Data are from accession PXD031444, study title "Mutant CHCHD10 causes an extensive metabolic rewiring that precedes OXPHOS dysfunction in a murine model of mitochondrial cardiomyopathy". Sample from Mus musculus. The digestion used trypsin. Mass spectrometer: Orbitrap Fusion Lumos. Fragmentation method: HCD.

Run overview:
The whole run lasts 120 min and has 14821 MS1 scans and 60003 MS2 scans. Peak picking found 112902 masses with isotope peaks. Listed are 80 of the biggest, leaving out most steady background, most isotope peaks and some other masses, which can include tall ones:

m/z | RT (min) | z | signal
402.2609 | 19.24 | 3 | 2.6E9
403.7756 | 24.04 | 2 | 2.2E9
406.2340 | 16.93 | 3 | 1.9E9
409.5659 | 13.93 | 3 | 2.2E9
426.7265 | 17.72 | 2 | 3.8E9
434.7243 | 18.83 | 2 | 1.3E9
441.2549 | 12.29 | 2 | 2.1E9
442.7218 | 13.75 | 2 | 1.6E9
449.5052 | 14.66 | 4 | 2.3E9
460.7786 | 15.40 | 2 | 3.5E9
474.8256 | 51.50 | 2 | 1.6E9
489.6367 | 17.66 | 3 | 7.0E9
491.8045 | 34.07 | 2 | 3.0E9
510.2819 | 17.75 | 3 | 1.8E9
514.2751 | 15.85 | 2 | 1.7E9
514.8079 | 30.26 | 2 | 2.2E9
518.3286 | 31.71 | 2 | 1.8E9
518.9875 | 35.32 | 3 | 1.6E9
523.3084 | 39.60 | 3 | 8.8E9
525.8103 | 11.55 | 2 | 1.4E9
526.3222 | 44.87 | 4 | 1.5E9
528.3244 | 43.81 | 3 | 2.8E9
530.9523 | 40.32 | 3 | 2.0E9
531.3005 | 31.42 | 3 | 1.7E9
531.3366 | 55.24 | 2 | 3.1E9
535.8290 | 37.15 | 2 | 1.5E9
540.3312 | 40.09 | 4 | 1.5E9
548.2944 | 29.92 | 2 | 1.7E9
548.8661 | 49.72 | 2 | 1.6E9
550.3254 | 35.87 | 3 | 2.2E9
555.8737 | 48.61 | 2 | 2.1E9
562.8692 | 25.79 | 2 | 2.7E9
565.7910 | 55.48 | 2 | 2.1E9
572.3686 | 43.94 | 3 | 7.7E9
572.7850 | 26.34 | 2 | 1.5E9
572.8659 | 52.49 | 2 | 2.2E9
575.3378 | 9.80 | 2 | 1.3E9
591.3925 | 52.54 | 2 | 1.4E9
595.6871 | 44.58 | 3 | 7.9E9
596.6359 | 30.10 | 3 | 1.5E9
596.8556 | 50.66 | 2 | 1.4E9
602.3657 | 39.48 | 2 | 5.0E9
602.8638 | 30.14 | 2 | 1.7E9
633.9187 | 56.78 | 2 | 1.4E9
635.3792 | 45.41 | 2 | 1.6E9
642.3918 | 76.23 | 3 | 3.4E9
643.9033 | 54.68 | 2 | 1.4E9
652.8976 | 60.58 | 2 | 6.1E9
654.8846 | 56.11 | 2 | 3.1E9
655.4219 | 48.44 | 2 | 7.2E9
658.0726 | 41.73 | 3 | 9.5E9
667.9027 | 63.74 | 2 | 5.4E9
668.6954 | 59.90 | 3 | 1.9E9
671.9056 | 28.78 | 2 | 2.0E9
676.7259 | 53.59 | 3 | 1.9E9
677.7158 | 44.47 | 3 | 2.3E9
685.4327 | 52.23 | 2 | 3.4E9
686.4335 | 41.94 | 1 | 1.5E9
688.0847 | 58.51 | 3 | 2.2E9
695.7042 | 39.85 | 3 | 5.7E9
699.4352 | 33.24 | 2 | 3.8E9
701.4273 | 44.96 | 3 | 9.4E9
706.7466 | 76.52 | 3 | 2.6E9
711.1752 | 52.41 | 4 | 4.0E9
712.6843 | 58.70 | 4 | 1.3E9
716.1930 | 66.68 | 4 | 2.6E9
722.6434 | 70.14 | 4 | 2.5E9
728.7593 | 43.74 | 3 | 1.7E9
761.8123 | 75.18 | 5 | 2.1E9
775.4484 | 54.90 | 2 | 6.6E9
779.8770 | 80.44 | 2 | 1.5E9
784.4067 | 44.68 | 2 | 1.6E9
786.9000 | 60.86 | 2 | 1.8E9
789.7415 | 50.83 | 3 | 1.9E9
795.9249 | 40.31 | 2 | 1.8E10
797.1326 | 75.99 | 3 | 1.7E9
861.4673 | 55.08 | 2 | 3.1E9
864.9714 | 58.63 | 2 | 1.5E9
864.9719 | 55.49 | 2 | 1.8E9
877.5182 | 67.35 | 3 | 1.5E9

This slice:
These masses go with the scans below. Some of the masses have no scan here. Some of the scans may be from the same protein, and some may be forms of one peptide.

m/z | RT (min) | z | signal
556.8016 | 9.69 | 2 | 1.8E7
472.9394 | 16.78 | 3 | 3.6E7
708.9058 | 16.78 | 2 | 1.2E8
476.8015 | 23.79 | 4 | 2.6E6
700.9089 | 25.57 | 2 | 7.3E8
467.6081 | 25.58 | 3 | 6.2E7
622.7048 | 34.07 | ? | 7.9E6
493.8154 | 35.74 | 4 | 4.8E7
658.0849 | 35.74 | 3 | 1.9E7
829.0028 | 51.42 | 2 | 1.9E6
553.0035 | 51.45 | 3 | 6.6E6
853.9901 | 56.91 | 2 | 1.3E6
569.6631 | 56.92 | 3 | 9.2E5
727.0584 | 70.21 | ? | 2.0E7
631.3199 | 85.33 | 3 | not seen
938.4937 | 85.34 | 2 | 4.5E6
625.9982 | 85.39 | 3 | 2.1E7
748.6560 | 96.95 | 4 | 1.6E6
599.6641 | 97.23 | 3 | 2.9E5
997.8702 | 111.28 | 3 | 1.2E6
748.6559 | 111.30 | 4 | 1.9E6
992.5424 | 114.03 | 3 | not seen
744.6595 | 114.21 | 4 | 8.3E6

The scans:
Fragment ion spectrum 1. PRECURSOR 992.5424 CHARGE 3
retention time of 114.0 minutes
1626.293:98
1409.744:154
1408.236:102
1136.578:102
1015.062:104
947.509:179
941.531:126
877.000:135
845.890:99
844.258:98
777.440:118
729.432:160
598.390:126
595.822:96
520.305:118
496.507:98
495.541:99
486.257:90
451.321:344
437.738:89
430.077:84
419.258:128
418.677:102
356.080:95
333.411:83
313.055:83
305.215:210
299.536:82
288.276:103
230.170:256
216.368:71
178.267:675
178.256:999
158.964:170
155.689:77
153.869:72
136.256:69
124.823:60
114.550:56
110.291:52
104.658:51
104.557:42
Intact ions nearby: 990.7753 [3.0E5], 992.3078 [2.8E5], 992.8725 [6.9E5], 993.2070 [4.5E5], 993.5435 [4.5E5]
Peptide call: [+304.2071]-NTTGVTEEALK[+304.2071]EFSMMFK[+304.2071] 99%
Fragment matches: cleaved tag (305.215); b1 (419.258); y1 (451.321); b2 (520.305); y2 (598.390); y3 (729.432); b5 (777.440); b11++ (877.000); b12++ (941.531); y5 (947.509); b13++ (1015.062); b8 (1136.578)

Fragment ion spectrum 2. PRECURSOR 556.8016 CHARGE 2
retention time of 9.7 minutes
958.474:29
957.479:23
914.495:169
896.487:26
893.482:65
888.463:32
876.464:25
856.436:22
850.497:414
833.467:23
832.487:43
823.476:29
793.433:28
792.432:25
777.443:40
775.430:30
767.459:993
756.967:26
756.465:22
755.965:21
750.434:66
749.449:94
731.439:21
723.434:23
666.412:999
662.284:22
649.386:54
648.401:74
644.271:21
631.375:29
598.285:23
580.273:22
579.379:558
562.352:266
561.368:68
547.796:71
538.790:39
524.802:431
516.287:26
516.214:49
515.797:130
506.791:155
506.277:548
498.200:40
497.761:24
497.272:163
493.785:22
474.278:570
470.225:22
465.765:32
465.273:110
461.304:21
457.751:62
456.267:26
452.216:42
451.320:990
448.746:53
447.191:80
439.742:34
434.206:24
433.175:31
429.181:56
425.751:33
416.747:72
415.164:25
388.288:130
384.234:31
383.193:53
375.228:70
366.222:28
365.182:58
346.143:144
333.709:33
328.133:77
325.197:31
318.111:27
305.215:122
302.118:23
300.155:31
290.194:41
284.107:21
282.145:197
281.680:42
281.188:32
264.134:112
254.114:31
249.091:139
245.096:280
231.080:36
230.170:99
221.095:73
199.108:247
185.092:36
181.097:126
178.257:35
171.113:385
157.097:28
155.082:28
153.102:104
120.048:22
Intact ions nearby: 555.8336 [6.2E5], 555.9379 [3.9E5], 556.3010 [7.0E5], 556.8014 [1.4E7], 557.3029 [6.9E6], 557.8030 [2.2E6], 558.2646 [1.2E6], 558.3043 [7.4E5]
Peptide call: TPM[+15.9949]TSQK[+304.2071] 99%
Fragment matches: a2 (171.113); b2-H2O (181.097); b2 (199.108); int M[+15.9949]T-CO (221.095); int M[+15.9949]T-H2O (231.080); int PM[+15.9949] (245.096); int M[+15.9949]T (249.091); b3-CH4SO (282.145); cleaved tag (305.215); b3-H2O (328.133); b3 (346.143); y4-H2O++ (375.228); b4-CH4SO (383.193); y4++ (384.234); y5-CH4SO++ (425.751); b4-H2O (429.181); int PM[+15.9949]TS (433.175); b4 (447.191); y5-H2O++ (448.746); y1 (451.320); y5++ (457.751); b5-CH4SO (470.225); y6-CH4SO++ (474.278); y6-H2O++ (497.272); y6-NH3++ (497.761); y6++ (506.277); b5-H2O (516.214); p-CH4SO++ (524.802); p-H2O++ (547.796); y2-H2O (561.368); y2-NH3 (562.352); y2 (579.379); b6-CH4SO (598.285); b6-H2O (644.271); y3-H2O (648.401); y3-NH3 (649.386); b6 (662.284); y3 (666.412); y4-H2O (749.449); y4-NH3 (750.434); y4 (767.459); y5-CH4SO (850.497); y5-H2O (896.487); y5 (914.495)

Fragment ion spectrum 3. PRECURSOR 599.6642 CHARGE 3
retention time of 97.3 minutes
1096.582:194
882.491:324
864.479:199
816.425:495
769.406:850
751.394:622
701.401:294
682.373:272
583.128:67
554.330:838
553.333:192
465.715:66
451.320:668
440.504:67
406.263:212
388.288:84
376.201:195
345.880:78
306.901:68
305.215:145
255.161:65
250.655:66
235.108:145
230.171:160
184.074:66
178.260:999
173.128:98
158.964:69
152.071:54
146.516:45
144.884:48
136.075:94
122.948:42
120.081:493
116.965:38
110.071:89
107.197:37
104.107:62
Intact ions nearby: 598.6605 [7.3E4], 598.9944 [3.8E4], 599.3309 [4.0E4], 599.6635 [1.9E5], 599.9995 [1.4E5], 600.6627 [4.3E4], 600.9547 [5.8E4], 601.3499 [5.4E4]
Peptide call: [+304.2071]-TFESLVDFCK[+304.2071] 99%
Fragment matches: immonium F (120.081); cleaved tag (305.215); b1 (406.263); y1 (451.320); b2 (553.333); y2 (554.330); b3 (682.373); y3 (701.401); b4-H2O (751.394); b4 (769.406); y4 (816.425); b5-H2O (864.479); b5 (882.491); b7 (1096.582)

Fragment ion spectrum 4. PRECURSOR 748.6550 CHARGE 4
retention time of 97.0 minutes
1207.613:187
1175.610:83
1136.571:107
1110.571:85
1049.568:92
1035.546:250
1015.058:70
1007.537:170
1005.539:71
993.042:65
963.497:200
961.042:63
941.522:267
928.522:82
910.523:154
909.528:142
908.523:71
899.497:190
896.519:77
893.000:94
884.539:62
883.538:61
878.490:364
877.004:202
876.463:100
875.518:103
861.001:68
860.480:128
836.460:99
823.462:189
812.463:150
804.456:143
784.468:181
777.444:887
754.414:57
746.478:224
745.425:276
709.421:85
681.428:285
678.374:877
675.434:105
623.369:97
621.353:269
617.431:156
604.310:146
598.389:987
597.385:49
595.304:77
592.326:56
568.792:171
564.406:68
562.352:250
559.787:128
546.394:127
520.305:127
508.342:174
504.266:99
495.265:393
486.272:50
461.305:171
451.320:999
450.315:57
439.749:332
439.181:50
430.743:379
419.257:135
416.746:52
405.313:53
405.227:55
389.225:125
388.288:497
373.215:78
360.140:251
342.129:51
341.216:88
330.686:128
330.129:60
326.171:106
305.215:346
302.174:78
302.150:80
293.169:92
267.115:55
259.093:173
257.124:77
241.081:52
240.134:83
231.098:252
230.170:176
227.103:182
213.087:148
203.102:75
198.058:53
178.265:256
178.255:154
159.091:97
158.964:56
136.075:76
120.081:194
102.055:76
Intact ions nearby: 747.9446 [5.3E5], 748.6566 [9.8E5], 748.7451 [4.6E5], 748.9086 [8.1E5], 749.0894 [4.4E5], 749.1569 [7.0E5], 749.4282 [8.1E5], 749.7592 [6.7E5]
Against scan 1, the neutral mass is about 15.99 Da heavier. Shared peaks include that scan's b2, b5, b8, b11++, b12++, b13++, y1 and y2. Moved by the same mass: that scan's y3 to 745.425, y5 to 963.497.
Peptide call: [+304.2071]-NTTGVTEEALK[+304.2071]EFSMM[+15.9949]FK[+304.2071] 98%
Fragment matches: immonium E (102.055); immonium F (120.081); int TT (203.102); int TE-H2O (213.087); int TE (231.098); int EE-H2O (241.081); int EE (259.093); cleaved tag (305.215); int EEA (330.129); y3-CH4SO++ (341.216); int TEE-H2O (342.129); int TEE (360.140); y3++ (373.215); b1 (419.257); y1 (451.320); b2 (520.305); int LK[+304.2071] (546.394); int K[+304.2071]E (562.352); y2 (598.389); int ALK[+304.2071] (617.431); b3 (621.353); int LK[+304.2071]E (675.434); b4 (678.374); y3-CH4SO (681.428); int K[+304.2071]EF (709.421); y3 (745.425); int EALK[+304.2071] (746.478); b5 (777.444); y8-CH4SO++ (804.456); y4-CH4SO (812.463); y8++ (836.460); b6-H2O (860.480); y9-CH4SO++ (861.001); y4 (876.463); b11++ (877.004); b6 (878.490); y9++ (893.000); y10-CH4SO++ (896.519); y5-CH4SO (899.497); y10++ (928.522); b12++ (941.522); y11-CH4SO++ (961.042); y5 (963.497); y11++ (993.042); b7 (1007.537); b13++ (1015.058); b14-H2O++ (1049.568); y6 (1110.571); b8 (1136.571); y7-CH4SO (1175.610); b9 (1207.613)
Further peaks fit a co-eluting peptide: [+304.2071]-ASEWVQQVSGLMDGK[+304.2071] [z=3] - y2 (508.342); b3 (592.326); y3 (623.369); y4 (754.414); b6 (1005.539)

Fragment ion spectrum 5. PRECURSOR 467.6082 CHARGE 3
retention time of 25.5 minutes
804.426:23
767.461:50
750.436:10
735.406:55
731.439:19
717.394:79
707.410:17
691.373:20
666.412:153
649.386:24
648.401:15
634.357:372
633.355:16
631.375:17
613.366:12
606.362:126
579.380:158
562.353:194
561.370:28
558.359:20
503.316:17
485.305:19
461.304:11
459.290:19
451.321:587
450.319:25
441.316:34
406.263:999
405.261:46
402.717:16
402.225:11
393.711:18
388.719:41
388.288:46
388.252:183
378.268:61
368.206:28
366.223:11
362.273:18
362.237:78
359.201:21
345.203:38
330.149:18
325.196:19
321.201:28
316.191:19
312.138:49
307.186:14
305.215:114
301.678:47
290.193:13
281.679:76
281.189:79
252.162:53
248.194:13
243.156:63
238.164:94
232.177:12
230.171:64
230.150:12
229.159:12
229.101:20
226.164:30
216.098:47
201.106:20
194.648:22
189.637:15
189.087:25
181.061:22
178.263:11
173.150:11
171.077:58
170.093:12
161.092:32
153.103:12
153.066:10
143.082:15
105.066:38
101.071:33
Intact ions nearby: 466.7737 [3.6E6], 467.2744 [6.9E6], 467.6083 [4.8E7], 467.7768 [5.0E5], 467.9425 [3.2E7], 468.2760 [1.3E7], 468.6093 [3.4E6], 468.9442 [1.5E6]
Compared with scan 2, the neutral mass is about 288.21 Da heavier. Shared peaks include scan 2's y1, y2, y3 and y4. Moved by the same mass: scan 2's b3 to 634.357, b4 to 735.406.
Peptide call: [+304.2071]-TPMTSQK[+304.2071] 99%
Fragment matches: immonium Q (101.071); int TS-CO (161.092); int TS-H2O (171.077); int TS (189.087); int PM-CO (201.106); int SQ (216.098); y1++ (226.164); int PM (229.101); y2-NH3++ (281.679); y2++ (290.193); cleaved tag (305.215); int PMT-H2O (312.138); y3-NH3++ (325.196); int PMT (330.149); a1 (378.268); b1 (406.263); y1 (451.321); b2-H2O (485.305); b2 (503.316); y2-H2O (561.370); y2-NH3 (562.353); y2 (579.380); a3 (606.362); b3 (634.357); y3-H2O (648.401); y3-NH3 (649.386); y3 (666.412); a4 (707.410); b4-H2O (717.394); b4 (735.406); y4-NH3 (750.436); y4 (767.461); b5-H2O (804.426)

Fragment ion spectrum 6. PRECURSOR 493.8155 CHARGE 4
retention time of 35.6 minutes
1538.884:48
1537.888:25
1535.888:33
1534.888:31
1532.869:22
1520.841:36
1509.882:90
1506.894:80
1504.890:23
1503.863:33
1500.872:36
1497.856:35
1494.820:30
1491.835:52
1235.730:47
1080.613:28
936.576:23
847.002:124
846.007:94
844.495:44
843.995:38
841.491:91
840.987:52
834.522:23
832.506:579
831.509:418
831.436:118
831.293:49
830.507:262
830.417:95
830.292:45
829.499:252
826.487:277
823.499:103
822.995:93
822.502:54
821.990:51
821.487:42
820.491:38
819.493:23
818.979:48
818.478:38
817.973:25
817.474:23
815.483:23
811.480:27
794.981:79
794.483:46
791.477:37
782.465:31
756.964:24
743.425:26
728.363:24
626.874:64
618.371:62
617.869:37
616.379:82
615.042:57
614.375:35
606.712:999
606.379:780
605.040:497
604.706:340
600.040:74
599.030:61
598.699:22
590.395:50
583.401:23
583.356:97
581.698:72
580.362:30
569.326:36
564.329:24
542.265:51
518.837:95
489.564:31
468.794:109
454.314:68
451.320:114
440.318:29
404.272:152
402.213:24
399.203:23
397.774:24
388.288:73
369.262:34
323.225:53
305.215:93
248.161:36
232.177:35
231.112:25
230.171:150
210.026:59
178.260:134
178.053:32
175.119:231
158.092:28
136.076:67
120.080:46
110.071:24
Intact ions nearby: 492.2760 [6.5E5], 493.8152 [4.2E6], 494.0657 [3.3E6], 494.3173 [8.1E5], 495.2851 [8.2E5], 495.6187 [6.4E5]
Peptide call: [+304.2071]-K[+304.2071]GIEESLK[+304.2071]R 90%
Fragment matches: y1-NH3 (158.092); y1 (175.119); cleaved tag (305.215); b1++ (369.262); b2++ (397.774); y4++ (404.272); b3++ (454.314); y5++ (468.794); p-NH3++++ (489.564); b4++ (518.837); b5++ (583.356); y2-NH3 (590.395); b8+++ (600.040); b6-H2O++ (617.869); y8++ (618.371); b6++ (626.874); y5 (936.576); y8 (1235.730)

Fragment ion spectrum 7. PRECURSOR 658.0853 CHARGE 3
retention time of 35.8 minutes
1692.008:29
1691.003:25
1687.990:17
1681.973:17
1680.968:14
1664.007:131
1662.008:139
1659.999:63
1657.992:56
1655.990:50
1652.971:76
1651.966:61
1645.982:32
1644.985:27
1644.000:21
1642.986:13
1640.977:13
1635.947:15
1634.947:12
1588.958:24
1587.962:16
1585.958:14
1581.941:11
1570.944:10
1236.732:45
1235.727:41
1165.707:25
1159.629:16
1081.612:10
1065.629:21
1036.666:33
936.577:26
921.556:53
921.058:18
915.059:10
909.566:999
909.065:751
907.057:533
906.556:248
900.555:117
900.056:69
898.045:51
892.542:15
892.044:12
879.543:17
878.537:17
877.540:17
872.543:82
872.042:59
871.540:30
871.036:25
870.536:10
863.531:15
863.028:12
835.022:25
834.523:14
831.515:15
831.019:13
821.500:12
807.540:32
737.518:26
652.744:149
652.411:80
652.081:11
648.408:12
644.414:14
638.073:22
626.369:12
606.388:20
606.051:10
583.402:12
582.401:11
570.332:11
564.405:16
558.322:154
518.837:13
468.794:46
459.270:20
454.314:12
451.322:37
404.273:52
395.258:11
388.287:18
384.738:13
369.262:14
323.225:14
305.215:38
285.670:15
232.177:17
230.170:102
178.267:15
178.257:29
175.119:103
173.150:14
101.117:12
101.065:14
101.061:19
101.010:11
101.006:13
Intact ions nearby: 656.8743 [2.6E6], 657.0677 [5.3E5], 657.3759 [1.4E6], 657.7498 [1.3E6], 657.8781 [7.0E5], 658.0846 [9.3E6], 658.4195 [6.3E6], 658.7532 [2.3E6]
The same neutral mass as scan 6, at another charge and at about the same time. Recurring here: scan 6's b1++, b3++, b4++, y1, y4++, y5, y5++ and y8.
Peptide call: [+304.2071]-K[+304.2071]GIEESLK[+304.2071]R 90%
Fragment matches: y1 (175.119); cleaved tag (305.215); b1++ (369.262); y4++ (404.273); b3++ (454.314); y5++ (468.794); b4++ (518.837); p-H2O+++ (652.081); p-NH3+++ (652.411); p-NH3+++ M+1 (652.744); b1 (737.518); y4 (807.540); y5 (936.577); b4 (1036.666); y6 (1065.629); b5 (1165.707); y8 (1235.727); y8 M+1 (1236.732)

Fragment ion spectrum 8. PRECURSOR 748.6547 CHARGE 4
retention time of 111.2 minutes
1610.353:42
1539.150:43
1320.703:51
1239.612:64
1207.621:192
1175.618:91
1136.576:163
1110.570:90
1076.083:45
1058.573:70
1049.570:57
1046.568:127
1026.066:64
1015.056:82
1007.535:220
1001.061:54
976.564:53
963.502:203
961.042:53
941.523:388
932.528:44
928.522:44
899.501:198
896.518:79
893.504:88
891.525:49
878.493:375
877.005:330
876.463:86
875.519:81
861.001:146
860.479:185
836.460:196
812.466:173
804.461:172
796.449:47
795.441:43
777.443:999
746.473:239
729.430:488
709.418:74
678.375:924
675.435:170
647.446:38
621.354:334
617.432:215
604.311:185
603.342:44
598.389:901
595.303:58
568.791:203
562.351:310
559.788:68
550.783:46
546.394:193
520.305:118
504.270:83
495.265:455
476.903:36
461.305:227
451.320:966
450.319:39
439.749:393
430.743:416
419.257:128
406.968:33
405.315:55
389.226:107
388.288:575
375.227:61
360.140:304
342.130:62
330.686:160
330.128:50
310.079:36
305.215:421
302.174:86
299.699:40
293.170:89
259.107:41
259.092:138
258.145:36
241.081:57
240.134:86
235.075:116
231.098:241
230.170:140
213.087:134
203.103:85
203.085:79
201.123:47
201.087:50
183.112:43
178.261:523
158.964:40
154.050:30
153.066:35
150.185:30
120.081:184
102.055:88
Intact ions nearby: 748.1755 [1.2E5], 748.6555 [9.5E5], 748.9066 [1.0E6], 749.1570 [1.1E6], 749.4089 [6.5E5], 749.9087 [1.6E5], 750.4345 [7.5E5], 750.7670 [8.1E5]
Same precursor as scan 4, but 14 min later. A modification may sit on another residue here, which would move the fragments between the two sites. The peaks in common include scan 4's b13++, y1, y2, y4, y5, y6, y8++ and y10++.
Peptide call: [+304.2071]-NTTGVTEEALK[+304.2071]EFSM[+15.9949]MFK[+304.2071] 98%
Fragment matches: immonium E (102.055); immonium F (120.081); int VT-H2O (183.112); int EA (201.087); int VT (201.123); int TT (203.103); int TE-H2O (213.087); int TE (231.098); int SM[+15.9949] (235.075); int TGV-H2O (240.134); int EE-H2O (241.081); int TGV (258.145); int EE (259.092); y2++ (299.699); cleaved tag (305.215); int EEA (330.128); int TEE-H2O (342.130); int TEE (360.140); b1 (419.257); y1 (451.320); b2 (520.305); int LK[+304.2071] (546.394); int K[+304.2071]E (562.351); y2 (598.389); b3-H2O (603.342); int ALK[+304.2071] (617.432); b3 (621.354); int LK[+304.2071]E (675.435); b4 (678.375); int K[+304.2071]EF (709.418); y3 (729.430); int EALK[+304.2071] (746.473); b5 (777.443); int K[+304.2071]EFS (796.449); y8-CH4SO++ (804.461); y4-CH4SO (812.466); y8++ (836.460); b6-H2O (860.479); y4 (876.463); b11++ (877.005); b6 (878.493); y10-CH4SO++ (896.518); y5-CH4SO (899.501); y10++ (928.522); b12-H2O++ (932.528); b12++ (941.523); y5 (963.502); b7 (1007.535); b13++ (1015.056); y6-CH4SO (1046.568); b14-H2O++ (1049.570); b14++ (1058.573); y6 (1110.570); b8 (1136.576); y7-CH4SO (1175.618); b9 (1207.621); y7 (1239.612); b10 (1320.703)

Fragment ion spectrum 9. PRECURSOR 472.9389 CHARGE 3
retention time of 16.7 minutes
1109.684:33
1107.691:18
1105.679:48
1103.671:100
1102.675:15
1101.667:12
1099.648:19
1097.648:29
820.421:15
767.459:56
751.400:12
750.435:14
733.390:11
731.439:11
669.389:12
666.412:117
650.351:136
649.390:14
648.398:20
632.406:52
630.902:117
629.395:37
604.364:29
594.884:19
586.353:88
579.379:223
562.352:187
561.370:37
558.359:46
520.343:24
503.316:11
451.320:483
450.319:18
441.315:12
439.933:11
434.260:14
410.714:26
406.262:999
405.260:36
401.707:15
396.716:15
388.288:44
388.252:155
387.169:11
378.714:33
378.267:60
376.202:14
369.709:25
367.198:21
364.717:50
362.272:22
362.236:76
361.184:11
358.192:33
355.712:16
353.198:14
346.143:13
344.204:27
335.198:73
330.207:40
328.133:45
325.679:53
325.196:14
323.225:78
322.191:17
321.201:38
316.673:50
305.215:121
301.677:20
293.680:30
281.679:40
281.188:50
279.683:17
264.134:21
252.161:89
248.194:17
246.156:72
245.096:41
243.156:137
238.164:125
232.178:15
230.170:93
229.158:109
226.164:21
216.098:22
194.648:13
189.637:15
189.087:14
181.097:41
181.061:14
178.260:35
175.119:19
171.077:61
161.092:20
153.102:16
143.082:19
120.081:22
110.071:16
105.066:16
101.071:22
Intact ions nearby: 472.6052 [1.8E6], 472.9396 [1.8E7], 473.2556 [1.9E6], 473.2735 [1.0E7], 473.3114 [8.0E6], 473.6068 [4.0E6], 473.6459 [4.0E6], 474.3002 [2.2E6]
Against scan 2, the neutral mass is about 304.21 Da heavier. Shared peaks include that scan's y1, y2, y3 and y4. Moved by the same mass: scan 2's b2 to 503.316, b3 to 650.351, b4 to 751.400.
Peptide call: [+304.2071]-TPM[+15.9949]TSQK[+304.2071] 99%
Fragment matches: immonium Q (101.071); int TS-CO (161.092); int TS-H2O (171.077); int TS (189.087); int SQ (216.098); y1++ (226.164); int PM[+15.9949] (245.096); y2-NH3++ (281.679); cleaved tag (305.215); y3-NH3++ (325.196); int PM[+15.9949]T-H2O (328.133); int PM[+15.9949]T (346.143); a1 (378.267); b1 (406.262); y1 (451.320); b2 (503.316); y2-H2O (561.370); y2-NH3 (562.352); y2 (579.379); b3-CH4SO (586.353); y3-H2O (648.398); y3-NH3 (649.390); b3 (650.351); y3 (666.412); b4-H2O (733.390); y4-NH3 (750.435); b4 (751.400); y4 (767.459); b5-H2O (820.421)

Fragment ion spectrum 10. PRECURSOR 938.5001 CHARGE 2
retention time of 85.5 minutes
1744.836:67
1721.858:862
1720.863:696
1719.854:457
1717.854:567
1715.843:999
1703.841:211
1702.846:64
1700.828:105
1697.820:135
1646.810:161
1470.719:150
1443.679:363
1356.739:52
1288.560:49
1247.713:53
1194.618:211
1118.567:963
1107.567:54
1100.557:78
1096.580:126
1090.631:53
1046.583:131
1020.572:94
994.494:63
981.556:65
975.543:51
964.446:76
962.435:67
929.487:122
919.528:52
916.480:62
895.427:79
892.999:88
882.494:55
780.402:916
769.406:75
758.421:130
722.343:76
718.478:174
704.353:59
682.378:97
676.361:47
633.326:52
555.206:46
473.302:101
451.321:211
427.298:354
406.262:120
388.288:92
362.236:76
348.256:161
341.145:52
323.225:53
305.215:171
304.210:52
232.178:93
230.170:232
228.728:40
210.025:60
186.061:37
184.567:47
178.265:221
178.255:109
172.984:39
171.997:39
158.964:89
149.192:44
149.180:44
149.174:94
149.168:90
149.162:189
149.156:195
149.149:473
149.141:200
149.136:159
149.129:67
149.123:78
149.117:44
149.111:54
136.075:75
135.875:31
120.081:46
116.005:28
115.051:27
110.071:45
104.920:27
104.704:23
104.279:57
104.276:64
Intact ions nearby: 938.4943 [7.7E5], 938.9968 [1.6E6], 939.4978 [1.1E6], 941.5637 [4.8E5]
Against scan 3, this peptide measures about 79.01 Da heavier. The peaks in common include scan 3's b1, b3, b4, b5 and y1. Moved by the same mass: scan 3's y4 to 895.427.
Peptide call: [+304.2071]-TFESLVDFC[+57.0215]K[+304.2071] with a sodium ion in place of a proton (+21.982 Da) (unlocalised) 90%
Fragment matches: immonium F (120.081); cleaved tag (305.215); b1 (406.262); y1 (451.321); b3 (682.378); y3 (758.421); b4 (769.406); b5 (882.494); y4 (895.427); p-H2O++ (929.487); b6 (981.556); y5 (994.494); b7-H2O (1100.557); y6 (1107.567); b7 (1118.567); y7 (1194.618); y9 (1470.719)

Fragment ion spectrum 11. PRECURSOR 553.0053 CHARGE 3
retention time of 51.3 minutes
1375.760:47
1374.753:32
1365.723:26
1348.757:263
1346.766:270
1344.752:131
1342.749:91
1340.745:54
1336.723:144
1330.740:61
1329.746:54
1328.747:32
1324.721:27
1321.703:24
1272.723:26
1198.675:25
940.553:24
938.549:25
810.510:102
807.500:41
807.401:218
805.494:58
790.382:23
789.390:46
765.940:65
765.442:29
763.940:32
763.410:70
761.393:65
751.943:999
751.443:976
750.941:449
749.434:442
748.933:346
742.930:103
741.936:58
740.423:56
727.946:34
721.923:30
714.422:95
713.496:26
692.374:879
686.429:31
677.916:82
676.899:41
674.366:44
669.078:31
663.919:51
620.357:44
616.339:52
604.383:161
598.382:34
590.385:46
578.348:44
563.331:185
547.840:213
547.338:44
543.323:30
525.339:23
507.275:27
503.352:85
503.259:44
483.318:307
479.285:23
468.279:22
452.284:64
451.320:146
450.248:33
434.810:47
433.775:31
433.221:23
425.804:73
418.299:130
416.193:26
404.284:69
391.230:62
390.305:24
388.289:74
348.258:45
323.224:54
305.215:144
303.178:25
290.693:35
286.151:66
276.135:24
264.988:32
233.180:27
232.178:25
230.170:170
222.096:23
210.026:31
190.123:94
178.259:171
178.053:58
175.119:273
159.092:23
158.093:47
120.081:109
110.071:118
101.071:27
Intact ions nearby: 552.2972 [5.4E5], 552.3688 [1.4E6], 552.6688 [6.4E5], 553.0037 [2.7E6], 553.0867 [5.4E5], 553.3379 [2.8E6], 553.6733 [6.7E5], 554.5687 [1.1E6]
Peptide call: [+304.2071]-LK[+304.2071]N[+0.9840]ELFQR 99%
Fragment matches: immonium Q (101.071); immonium F (120.081); y1-NH3 (158.093); y1 (175.119); y2-NH3 (286.151); y2 (303.178); cleaved tag (305.215); a1 (390.305); b1 (418.299); b2++ (425.804); y3-NH3 (433.221); y3 (450.248); b3++ (483.318); b4++ (547.840); y4 (563.331); b5++ (604.383); y7++ (620.357); y5-H2O (674.366); b6++ (677.916); y5 (692.374); y6-H2O (789.390); y6-NH3 (790.382); y6 (807.401)

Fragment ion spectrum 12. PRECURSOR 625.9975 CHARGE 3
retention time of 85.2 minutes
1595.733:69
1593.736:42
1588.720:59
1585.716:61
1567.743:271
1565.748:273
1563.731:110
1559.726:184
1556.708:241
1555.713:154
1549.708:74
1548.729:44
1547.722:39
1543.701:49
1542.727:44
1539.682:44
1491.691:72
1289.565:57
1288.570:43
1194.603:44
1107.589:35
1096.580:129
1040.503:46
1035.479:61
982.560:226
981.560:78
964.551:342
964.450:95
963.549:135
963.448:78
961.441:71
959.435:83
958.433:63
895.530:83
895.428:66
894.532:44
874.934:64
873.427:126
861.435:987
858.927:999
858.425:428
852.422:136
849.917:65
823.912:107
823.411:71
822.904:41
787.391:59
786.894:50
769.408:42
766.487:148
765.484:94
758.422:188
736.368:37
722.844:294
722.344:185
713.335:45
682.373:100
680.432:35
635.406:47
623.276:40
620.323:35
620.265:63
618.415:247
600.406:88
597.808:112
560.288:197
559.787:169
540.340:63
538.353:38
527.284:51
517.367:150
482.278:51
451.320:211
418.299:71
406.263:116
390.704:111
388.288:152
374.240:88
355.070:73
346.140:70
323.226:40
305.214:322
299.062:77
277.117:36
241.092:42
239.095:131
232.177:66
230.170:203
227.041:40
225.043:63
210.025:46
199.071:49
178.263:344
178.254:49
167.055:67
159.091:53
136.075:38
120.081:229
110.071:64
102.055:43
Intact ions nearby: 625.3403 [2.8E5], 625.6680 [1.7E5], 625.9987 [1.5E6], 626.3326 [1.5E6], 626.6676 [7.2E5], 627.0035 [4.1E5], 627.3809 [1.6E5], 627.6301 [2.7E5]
Peptide call: [+304.2071]-TFESLVDFC[+57.0215]K[+304.2071] with a sodium ion in place of a proton (+21.982 Da); the site is not settled 40%
Fragment matches: immonium E (102.055); immonium F (120.081); cleaved tag (305.214); b1 (406.263); y1 (451.320); y7++ (597.808); p-NH3+++ (620.323); b3 (682.373); y3 (758.422); b4 (769.408); y4 (895.428); b6-H2O (963.549); b6 (981.560); y6 (1107.589); y7 (1194.603)

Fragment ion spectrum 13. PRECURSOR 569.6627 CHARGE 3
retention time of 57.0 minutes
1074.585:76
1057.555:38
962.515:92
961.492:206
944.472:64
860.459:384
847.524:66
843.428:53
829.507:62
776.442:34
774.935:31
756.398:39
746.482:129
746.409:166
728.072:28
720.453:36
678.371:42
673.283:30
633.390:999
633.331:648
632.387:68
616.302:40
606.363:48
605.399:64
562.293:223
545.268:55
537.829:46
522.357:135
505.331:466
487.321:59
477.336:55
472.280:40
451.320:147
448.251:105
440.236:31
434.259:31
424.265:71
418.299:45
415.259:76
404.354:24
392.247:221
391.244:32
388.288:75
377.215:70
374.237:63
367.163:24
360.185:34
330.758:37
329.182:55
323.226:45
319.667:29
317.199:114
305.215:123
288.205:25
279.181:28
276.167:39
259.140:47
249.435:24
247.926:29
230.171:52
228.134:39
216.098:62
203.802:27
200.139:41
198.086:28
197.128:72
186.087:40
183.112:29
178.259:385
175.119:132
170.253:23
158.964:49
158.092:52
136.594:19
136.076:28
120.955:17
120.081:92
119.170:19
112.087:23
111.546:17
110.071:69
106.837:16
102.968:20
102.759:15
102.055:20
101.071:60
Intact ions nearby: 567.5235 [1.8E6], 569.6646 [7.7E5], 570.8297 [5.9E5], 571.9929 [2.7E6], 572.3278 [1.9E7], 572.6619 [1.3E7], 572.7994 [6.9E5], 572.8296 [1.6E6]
Peptide call: [+304.2071]-SLQITNIANATTR 99%
Fragment matches: immonium Q (101.071); immonium R-NH3 (112.087); y1-NH3 (158.092); y1 (175.119); int AN (186.087); int TN-H2O (198.086); int NI-CO (200.139); int TN (216.098); int NI (228.134); y2-NH3 (259.140); y2 (276.167); cleaved tag (305.215); int ITN (329.182); y3-NH3 (360.185); y3 (377.215); b1 (392.247); y4 (448.251); a2 (477.336); b2-H2O (487.321); b2 (505.331); y5-NH3 (545.268); y5 (562.293); a3 (605.399); y6-NH3 (616.302); y6 (633.331); b3 (633.390); y7 (746.409); b4 (746.482); b5-H2O (829.507); y8-NH3 (843.428); b5 (847.524); y8 (860.459); y9-NH3 (944.472); y10-NH3 (1057.555); y10 (1074.585)

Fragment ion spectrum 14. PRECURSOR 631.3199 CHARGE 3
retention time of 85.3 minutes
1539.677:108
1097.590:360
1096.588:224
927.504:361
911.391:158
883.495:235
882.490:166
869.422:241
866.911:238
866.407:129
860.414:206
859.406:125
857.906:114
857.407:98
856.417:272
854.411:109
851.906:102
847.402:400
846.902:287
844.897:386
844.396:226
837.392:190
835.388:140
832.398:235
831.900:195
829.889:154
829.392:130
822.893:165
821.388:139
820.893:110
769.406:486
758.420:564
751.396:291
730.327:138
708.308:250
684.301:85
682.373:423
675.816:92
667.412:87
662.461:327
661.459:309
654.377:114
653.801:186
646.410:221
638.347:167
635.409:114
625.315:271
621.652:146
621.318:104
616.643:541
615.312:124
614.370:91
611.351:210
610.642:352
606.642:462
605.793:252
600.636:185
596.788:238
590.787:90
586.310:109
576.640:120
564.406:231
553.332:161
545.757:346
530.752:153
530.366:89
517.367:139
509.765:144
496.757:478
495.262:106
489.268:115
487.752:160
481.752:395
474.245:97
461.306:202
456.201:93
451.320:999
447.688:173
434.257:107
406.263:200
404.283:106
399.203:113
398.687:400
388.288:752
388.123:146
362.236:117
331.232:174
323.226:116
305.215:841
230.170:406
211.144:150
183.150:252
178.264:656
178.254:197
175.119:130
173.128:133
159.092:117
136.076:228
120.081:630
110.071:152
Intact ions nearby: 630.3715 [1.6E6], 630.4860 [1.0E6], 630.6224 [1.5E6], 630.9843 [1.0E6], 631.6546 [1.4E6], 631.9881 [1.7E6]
Against scan 3, this peptide measures about 94.97 Da heavier. Shared peaks include scan 3's b1, b2, b3, b4, b5 and y1. Moved by the same mass: scan 3's y4 to 911.391.
Peptide call: [+304.2071]-TFESLVDFC[+57.0215]K[+304.2071], carrying a calcium ion in place of two protons (+37.947 Da) at an undetermined site 90%
Fragment matches: immonium F (120.081); cleaved tag (305.215); b1 (406.263); y4-NH3++ (447.688); y1 (451.320); y4++ (456.201); b2 (553.332); y7-H2O++ (596.788); y7++ (605.793); y2 (611.351); p-H2O+++ (625.315); a3 (654.377); b3 (682.373); b4-H2O (751.396); y3 (758.420); b4 (769.406); b5 (882.490); y4 (911.391)

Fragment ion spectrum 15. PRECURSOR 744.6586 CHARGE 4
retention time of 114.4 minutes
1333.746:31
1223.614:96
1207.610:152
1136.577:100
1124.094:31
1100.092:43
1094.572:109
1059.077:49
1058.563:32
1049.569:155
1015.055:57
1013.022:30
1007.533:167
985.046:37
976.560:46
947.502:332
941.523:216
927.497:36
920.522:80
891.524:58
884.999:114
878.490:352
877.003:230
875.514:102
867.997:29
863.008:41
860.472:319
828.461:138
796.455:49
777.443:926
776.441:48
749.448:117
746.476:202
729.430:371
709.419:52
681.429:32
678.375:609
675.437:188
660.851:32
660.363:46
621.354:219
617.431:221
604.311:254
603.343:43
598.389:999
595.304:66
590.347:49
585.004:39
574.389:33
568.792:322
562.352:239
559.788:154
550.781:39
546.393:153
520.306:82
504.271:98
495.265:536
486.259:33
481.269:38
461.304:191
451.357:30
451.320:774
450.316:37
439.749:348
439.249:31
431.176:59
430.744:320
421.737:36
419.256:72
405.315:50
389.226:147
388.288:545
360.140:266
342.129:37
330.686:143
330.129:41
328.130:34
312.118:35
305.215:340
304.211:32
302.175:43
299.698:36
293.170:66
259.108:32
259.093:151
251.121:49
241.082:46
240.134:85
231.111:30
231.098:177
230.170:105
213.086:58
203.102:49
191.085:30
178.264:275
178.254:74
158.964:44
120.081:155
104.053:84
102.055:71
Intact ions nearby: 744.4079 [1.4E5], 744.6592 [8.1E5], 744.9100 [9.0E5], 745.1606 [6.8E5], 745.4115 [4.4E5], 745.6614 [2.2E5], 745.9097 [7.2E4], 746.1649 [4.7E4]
The same neutral mass as scan 1, at another charge and at about the same time. The peaks in common include scan 1's b8, b11++, b12++, b13++, y1, y2, y3 and y5.
Peptide call: [+304.2071]-NTTGVTEEALK[+304.2071]EFSMMFK[+304.2071] 99%
Fragment matches: immonium E (102.055); immonium M (104.053); immonium F (120.081); int TT (203.102); int TE-H2O (213.086); int TE (231.098); int EE-H2O (241.082); int EE (259.093); y2++ (299.698); cleaved tag (305.215); int EEA-H2O (312.118); int EEA (330.129); int TEE-H2O (342.129); int TEE (360.140); b1 (419.256); int TEEA (431.176); y1 (451.320); b2 (520.306); int LK[+304.2071] (546.393); int K[+304.2071]E (562.352); y2 (598.389); b3-H2O (603.343); int ALK[+304.2071] (617.431); b3 (621.354); b4-H2O (660.363); int LK[+304.2071]E (675.437); b4 (678.375); int K[+304.2071]EF (709.419); y3 (729.430); int EALK[+304.2071] (746.476); a5 (749.448); b5 (777.443); int K[+304.2071]EFS (796.455); y8++ (828.461); y4 (860.472); b11-H2O++ (867.997); b11++ (877.003); b6 (878.490); y9++ (884.999); y10++ (920.522); b12++ (941.523); y5 (947.502); y11++ (985.046); b7 (1007.533); b13++ (1015.055); y12++ (1049.569); y6 (1094.572); y13++ (1100.092); b15++ (1124.094); b8 (1136.577); b9 (1207.610); y7 (1223.614)

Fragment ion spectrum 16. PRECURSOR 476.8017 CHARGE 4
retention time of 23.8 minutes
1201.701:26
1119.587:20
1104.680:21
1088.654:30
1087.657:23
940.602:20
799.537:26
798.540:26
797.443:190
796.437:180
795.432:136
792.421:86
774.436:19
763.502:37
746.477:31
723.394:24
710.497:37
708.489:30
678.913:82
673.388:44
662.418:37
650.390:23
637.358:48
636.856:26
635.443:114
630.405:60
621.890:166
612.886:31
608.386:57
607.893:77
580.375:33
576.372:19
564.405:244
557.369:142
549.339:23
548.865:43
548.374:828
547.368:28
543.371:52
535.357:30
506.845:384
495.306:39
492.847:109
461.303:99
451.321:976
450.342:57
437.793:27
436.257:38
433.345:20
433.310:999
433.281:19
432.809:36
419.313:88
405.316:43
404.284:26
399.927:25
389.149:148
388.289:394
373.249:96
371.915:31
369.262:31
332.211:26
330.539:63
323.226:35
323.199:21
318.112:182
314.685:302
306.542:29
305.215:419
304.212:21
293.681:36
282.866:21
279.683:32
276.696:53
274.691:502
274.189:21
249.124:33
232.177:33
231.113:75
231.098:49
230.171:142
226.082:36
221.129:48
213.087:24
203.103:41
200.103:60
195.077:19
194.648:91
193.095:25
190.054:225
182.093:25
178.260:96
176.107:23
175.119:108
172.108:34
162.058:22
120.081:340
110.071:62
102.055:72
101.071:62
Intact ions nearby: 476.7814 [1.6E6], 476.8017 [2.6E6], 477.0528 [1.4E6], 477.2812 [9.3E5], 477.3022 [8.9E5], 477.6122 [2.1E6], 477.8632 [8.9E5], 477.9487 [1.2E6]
Peptide call: [+304.2071]-KK[+304.2071]FTENPK[+304.2071] 75%; or K[+304.2071]K[+304.2071]FTENPK[+304.2071] 5%
Fragment matches for the leading candidate: immonium E (102.055); immonium F (120.081); int TE-CO (203.103); int TE-H2O (213.087); int FT-CO (221.129); int TE (231.098); int FT-H2O (231.113); int FT (249.124); y2++ (274.691); cleaved tag (305.215); y3-NH3++ (323.199); b4+++ (371.915); a1 (405.316); b1 (433.310); y1 (451.321); b3++ (506.845); y2 (548.374); b4++ (557.369); b5-H2O++ (612.886); b5++ (621.890); y3 (662.418); b6++ (678.913); y4-NH3 (774.436)

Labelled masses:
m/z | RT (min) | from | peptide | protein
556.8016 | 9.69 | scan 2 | TPM[+15.9949]TSQK[+304.2071] | Hadh
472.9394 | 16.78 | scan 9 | [+304.2071]-TPM[+15.9949]TSQK[+304.2071] | Hadh
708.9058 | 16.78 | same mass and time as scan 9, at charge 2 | [+304.2071]-TPM[+15.9949]TSQK[+304.2071] | Hadh
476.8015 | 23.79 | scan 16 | [+304.2071]-KK[+304.2071]FTENPK[+304.2071] (uncertain) | Hadh, if the peptide is right
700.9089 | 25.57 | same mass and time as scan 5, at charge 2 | [+304.2071]-TPMTSQK[+304.2071] | Hadh
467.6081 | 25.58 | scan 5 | [+304.2071]-TPMTSQK[+304.2071] | Hadh
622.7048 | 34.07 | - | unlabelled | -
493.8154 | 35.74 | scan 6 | [+304.2071]-K[+304.2071]GIEESLK[+304.2071]R | Hadh
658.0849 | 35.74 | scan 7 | [+304.2071]-K[+304.2071]GIEESLK[+304.2071]R | Hadh
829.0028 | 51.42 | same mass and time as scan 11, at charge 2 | [+304.2071]-LK[+304.2071]N[+0.9840]ELFQR | Hadh
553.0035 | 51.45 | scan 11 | [+304.2071]-LK[+304.2071]N[+0.9840]ELFQR | Hadh
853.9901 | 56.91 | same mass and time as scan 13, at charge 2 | [+304.2071]-SLQITNIANATTR | Hadh
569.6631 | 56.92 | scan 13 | [+304.2071]-SLQITNIANATTR | Hadh
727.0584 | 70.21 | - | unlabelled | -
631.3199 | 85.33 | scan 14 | [+304.2071]-TFESLVDFC[+57.0215]K[+304.2071] + a calcium ion in place of two protons (+37.947 Da) (site open) | Hadh
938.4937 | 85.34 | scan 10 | [+304.2071]-TFESLVDFC[+57.0215]K[+304.2071] plus a sodium ion in place of a proton (+21.982 Da), site not determined | Hadh
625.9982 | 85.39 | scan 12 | [+304.2071]-TFESLVDFC[+57.0215]K[+304.2071] with a sodium ion in place of a proton (+21.982 Da) (unlocalised) (only a guess) | Hadh, if the peptide is right
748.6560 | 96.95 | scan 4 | [+304.2071]-NTTGVTEEALK[+304.2071]EFSMM[+15.9949]FK[+304.2071] | Sptan1
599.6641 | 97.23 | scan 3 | [+304.2071]-TFESLVDFCK[+304.2071] | Hadh
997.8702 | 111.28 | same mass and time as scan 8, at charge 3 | [+304.2071]-NTTGVTEEALK[+304.2071]EFSM[+15.9949]MFK[+304.2071] | Sptan1
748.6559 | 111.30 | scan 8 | [+304.2071]-NTTGVTEEALK[+304.2071]EFSM[+15.9949]MFK[+304.2071] | Sptan1
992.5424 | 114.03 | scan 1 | [+304.2071]-NTTGVTEEALK[+304.2071]EFSMMFK[+304.2071] | Sptan1
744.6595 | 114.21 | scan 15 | [+304.2071]-NTTGVTEEALK[+304.2071]EFSMMFK[+304.2071] | Sptan1

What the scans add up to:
- Scans 2, 3, 5, 6, 7, 9, 10, 11, 13 and 14: 5 peptides of Hydroxyacyl-coenzyme A dehydrogenase, mitochondrial (Hadh, Q61425). These scans cover residues 68-76, 126-133, 150-162 and 186-202 of its 314 residues. Scans 12 and 16 may belong here too.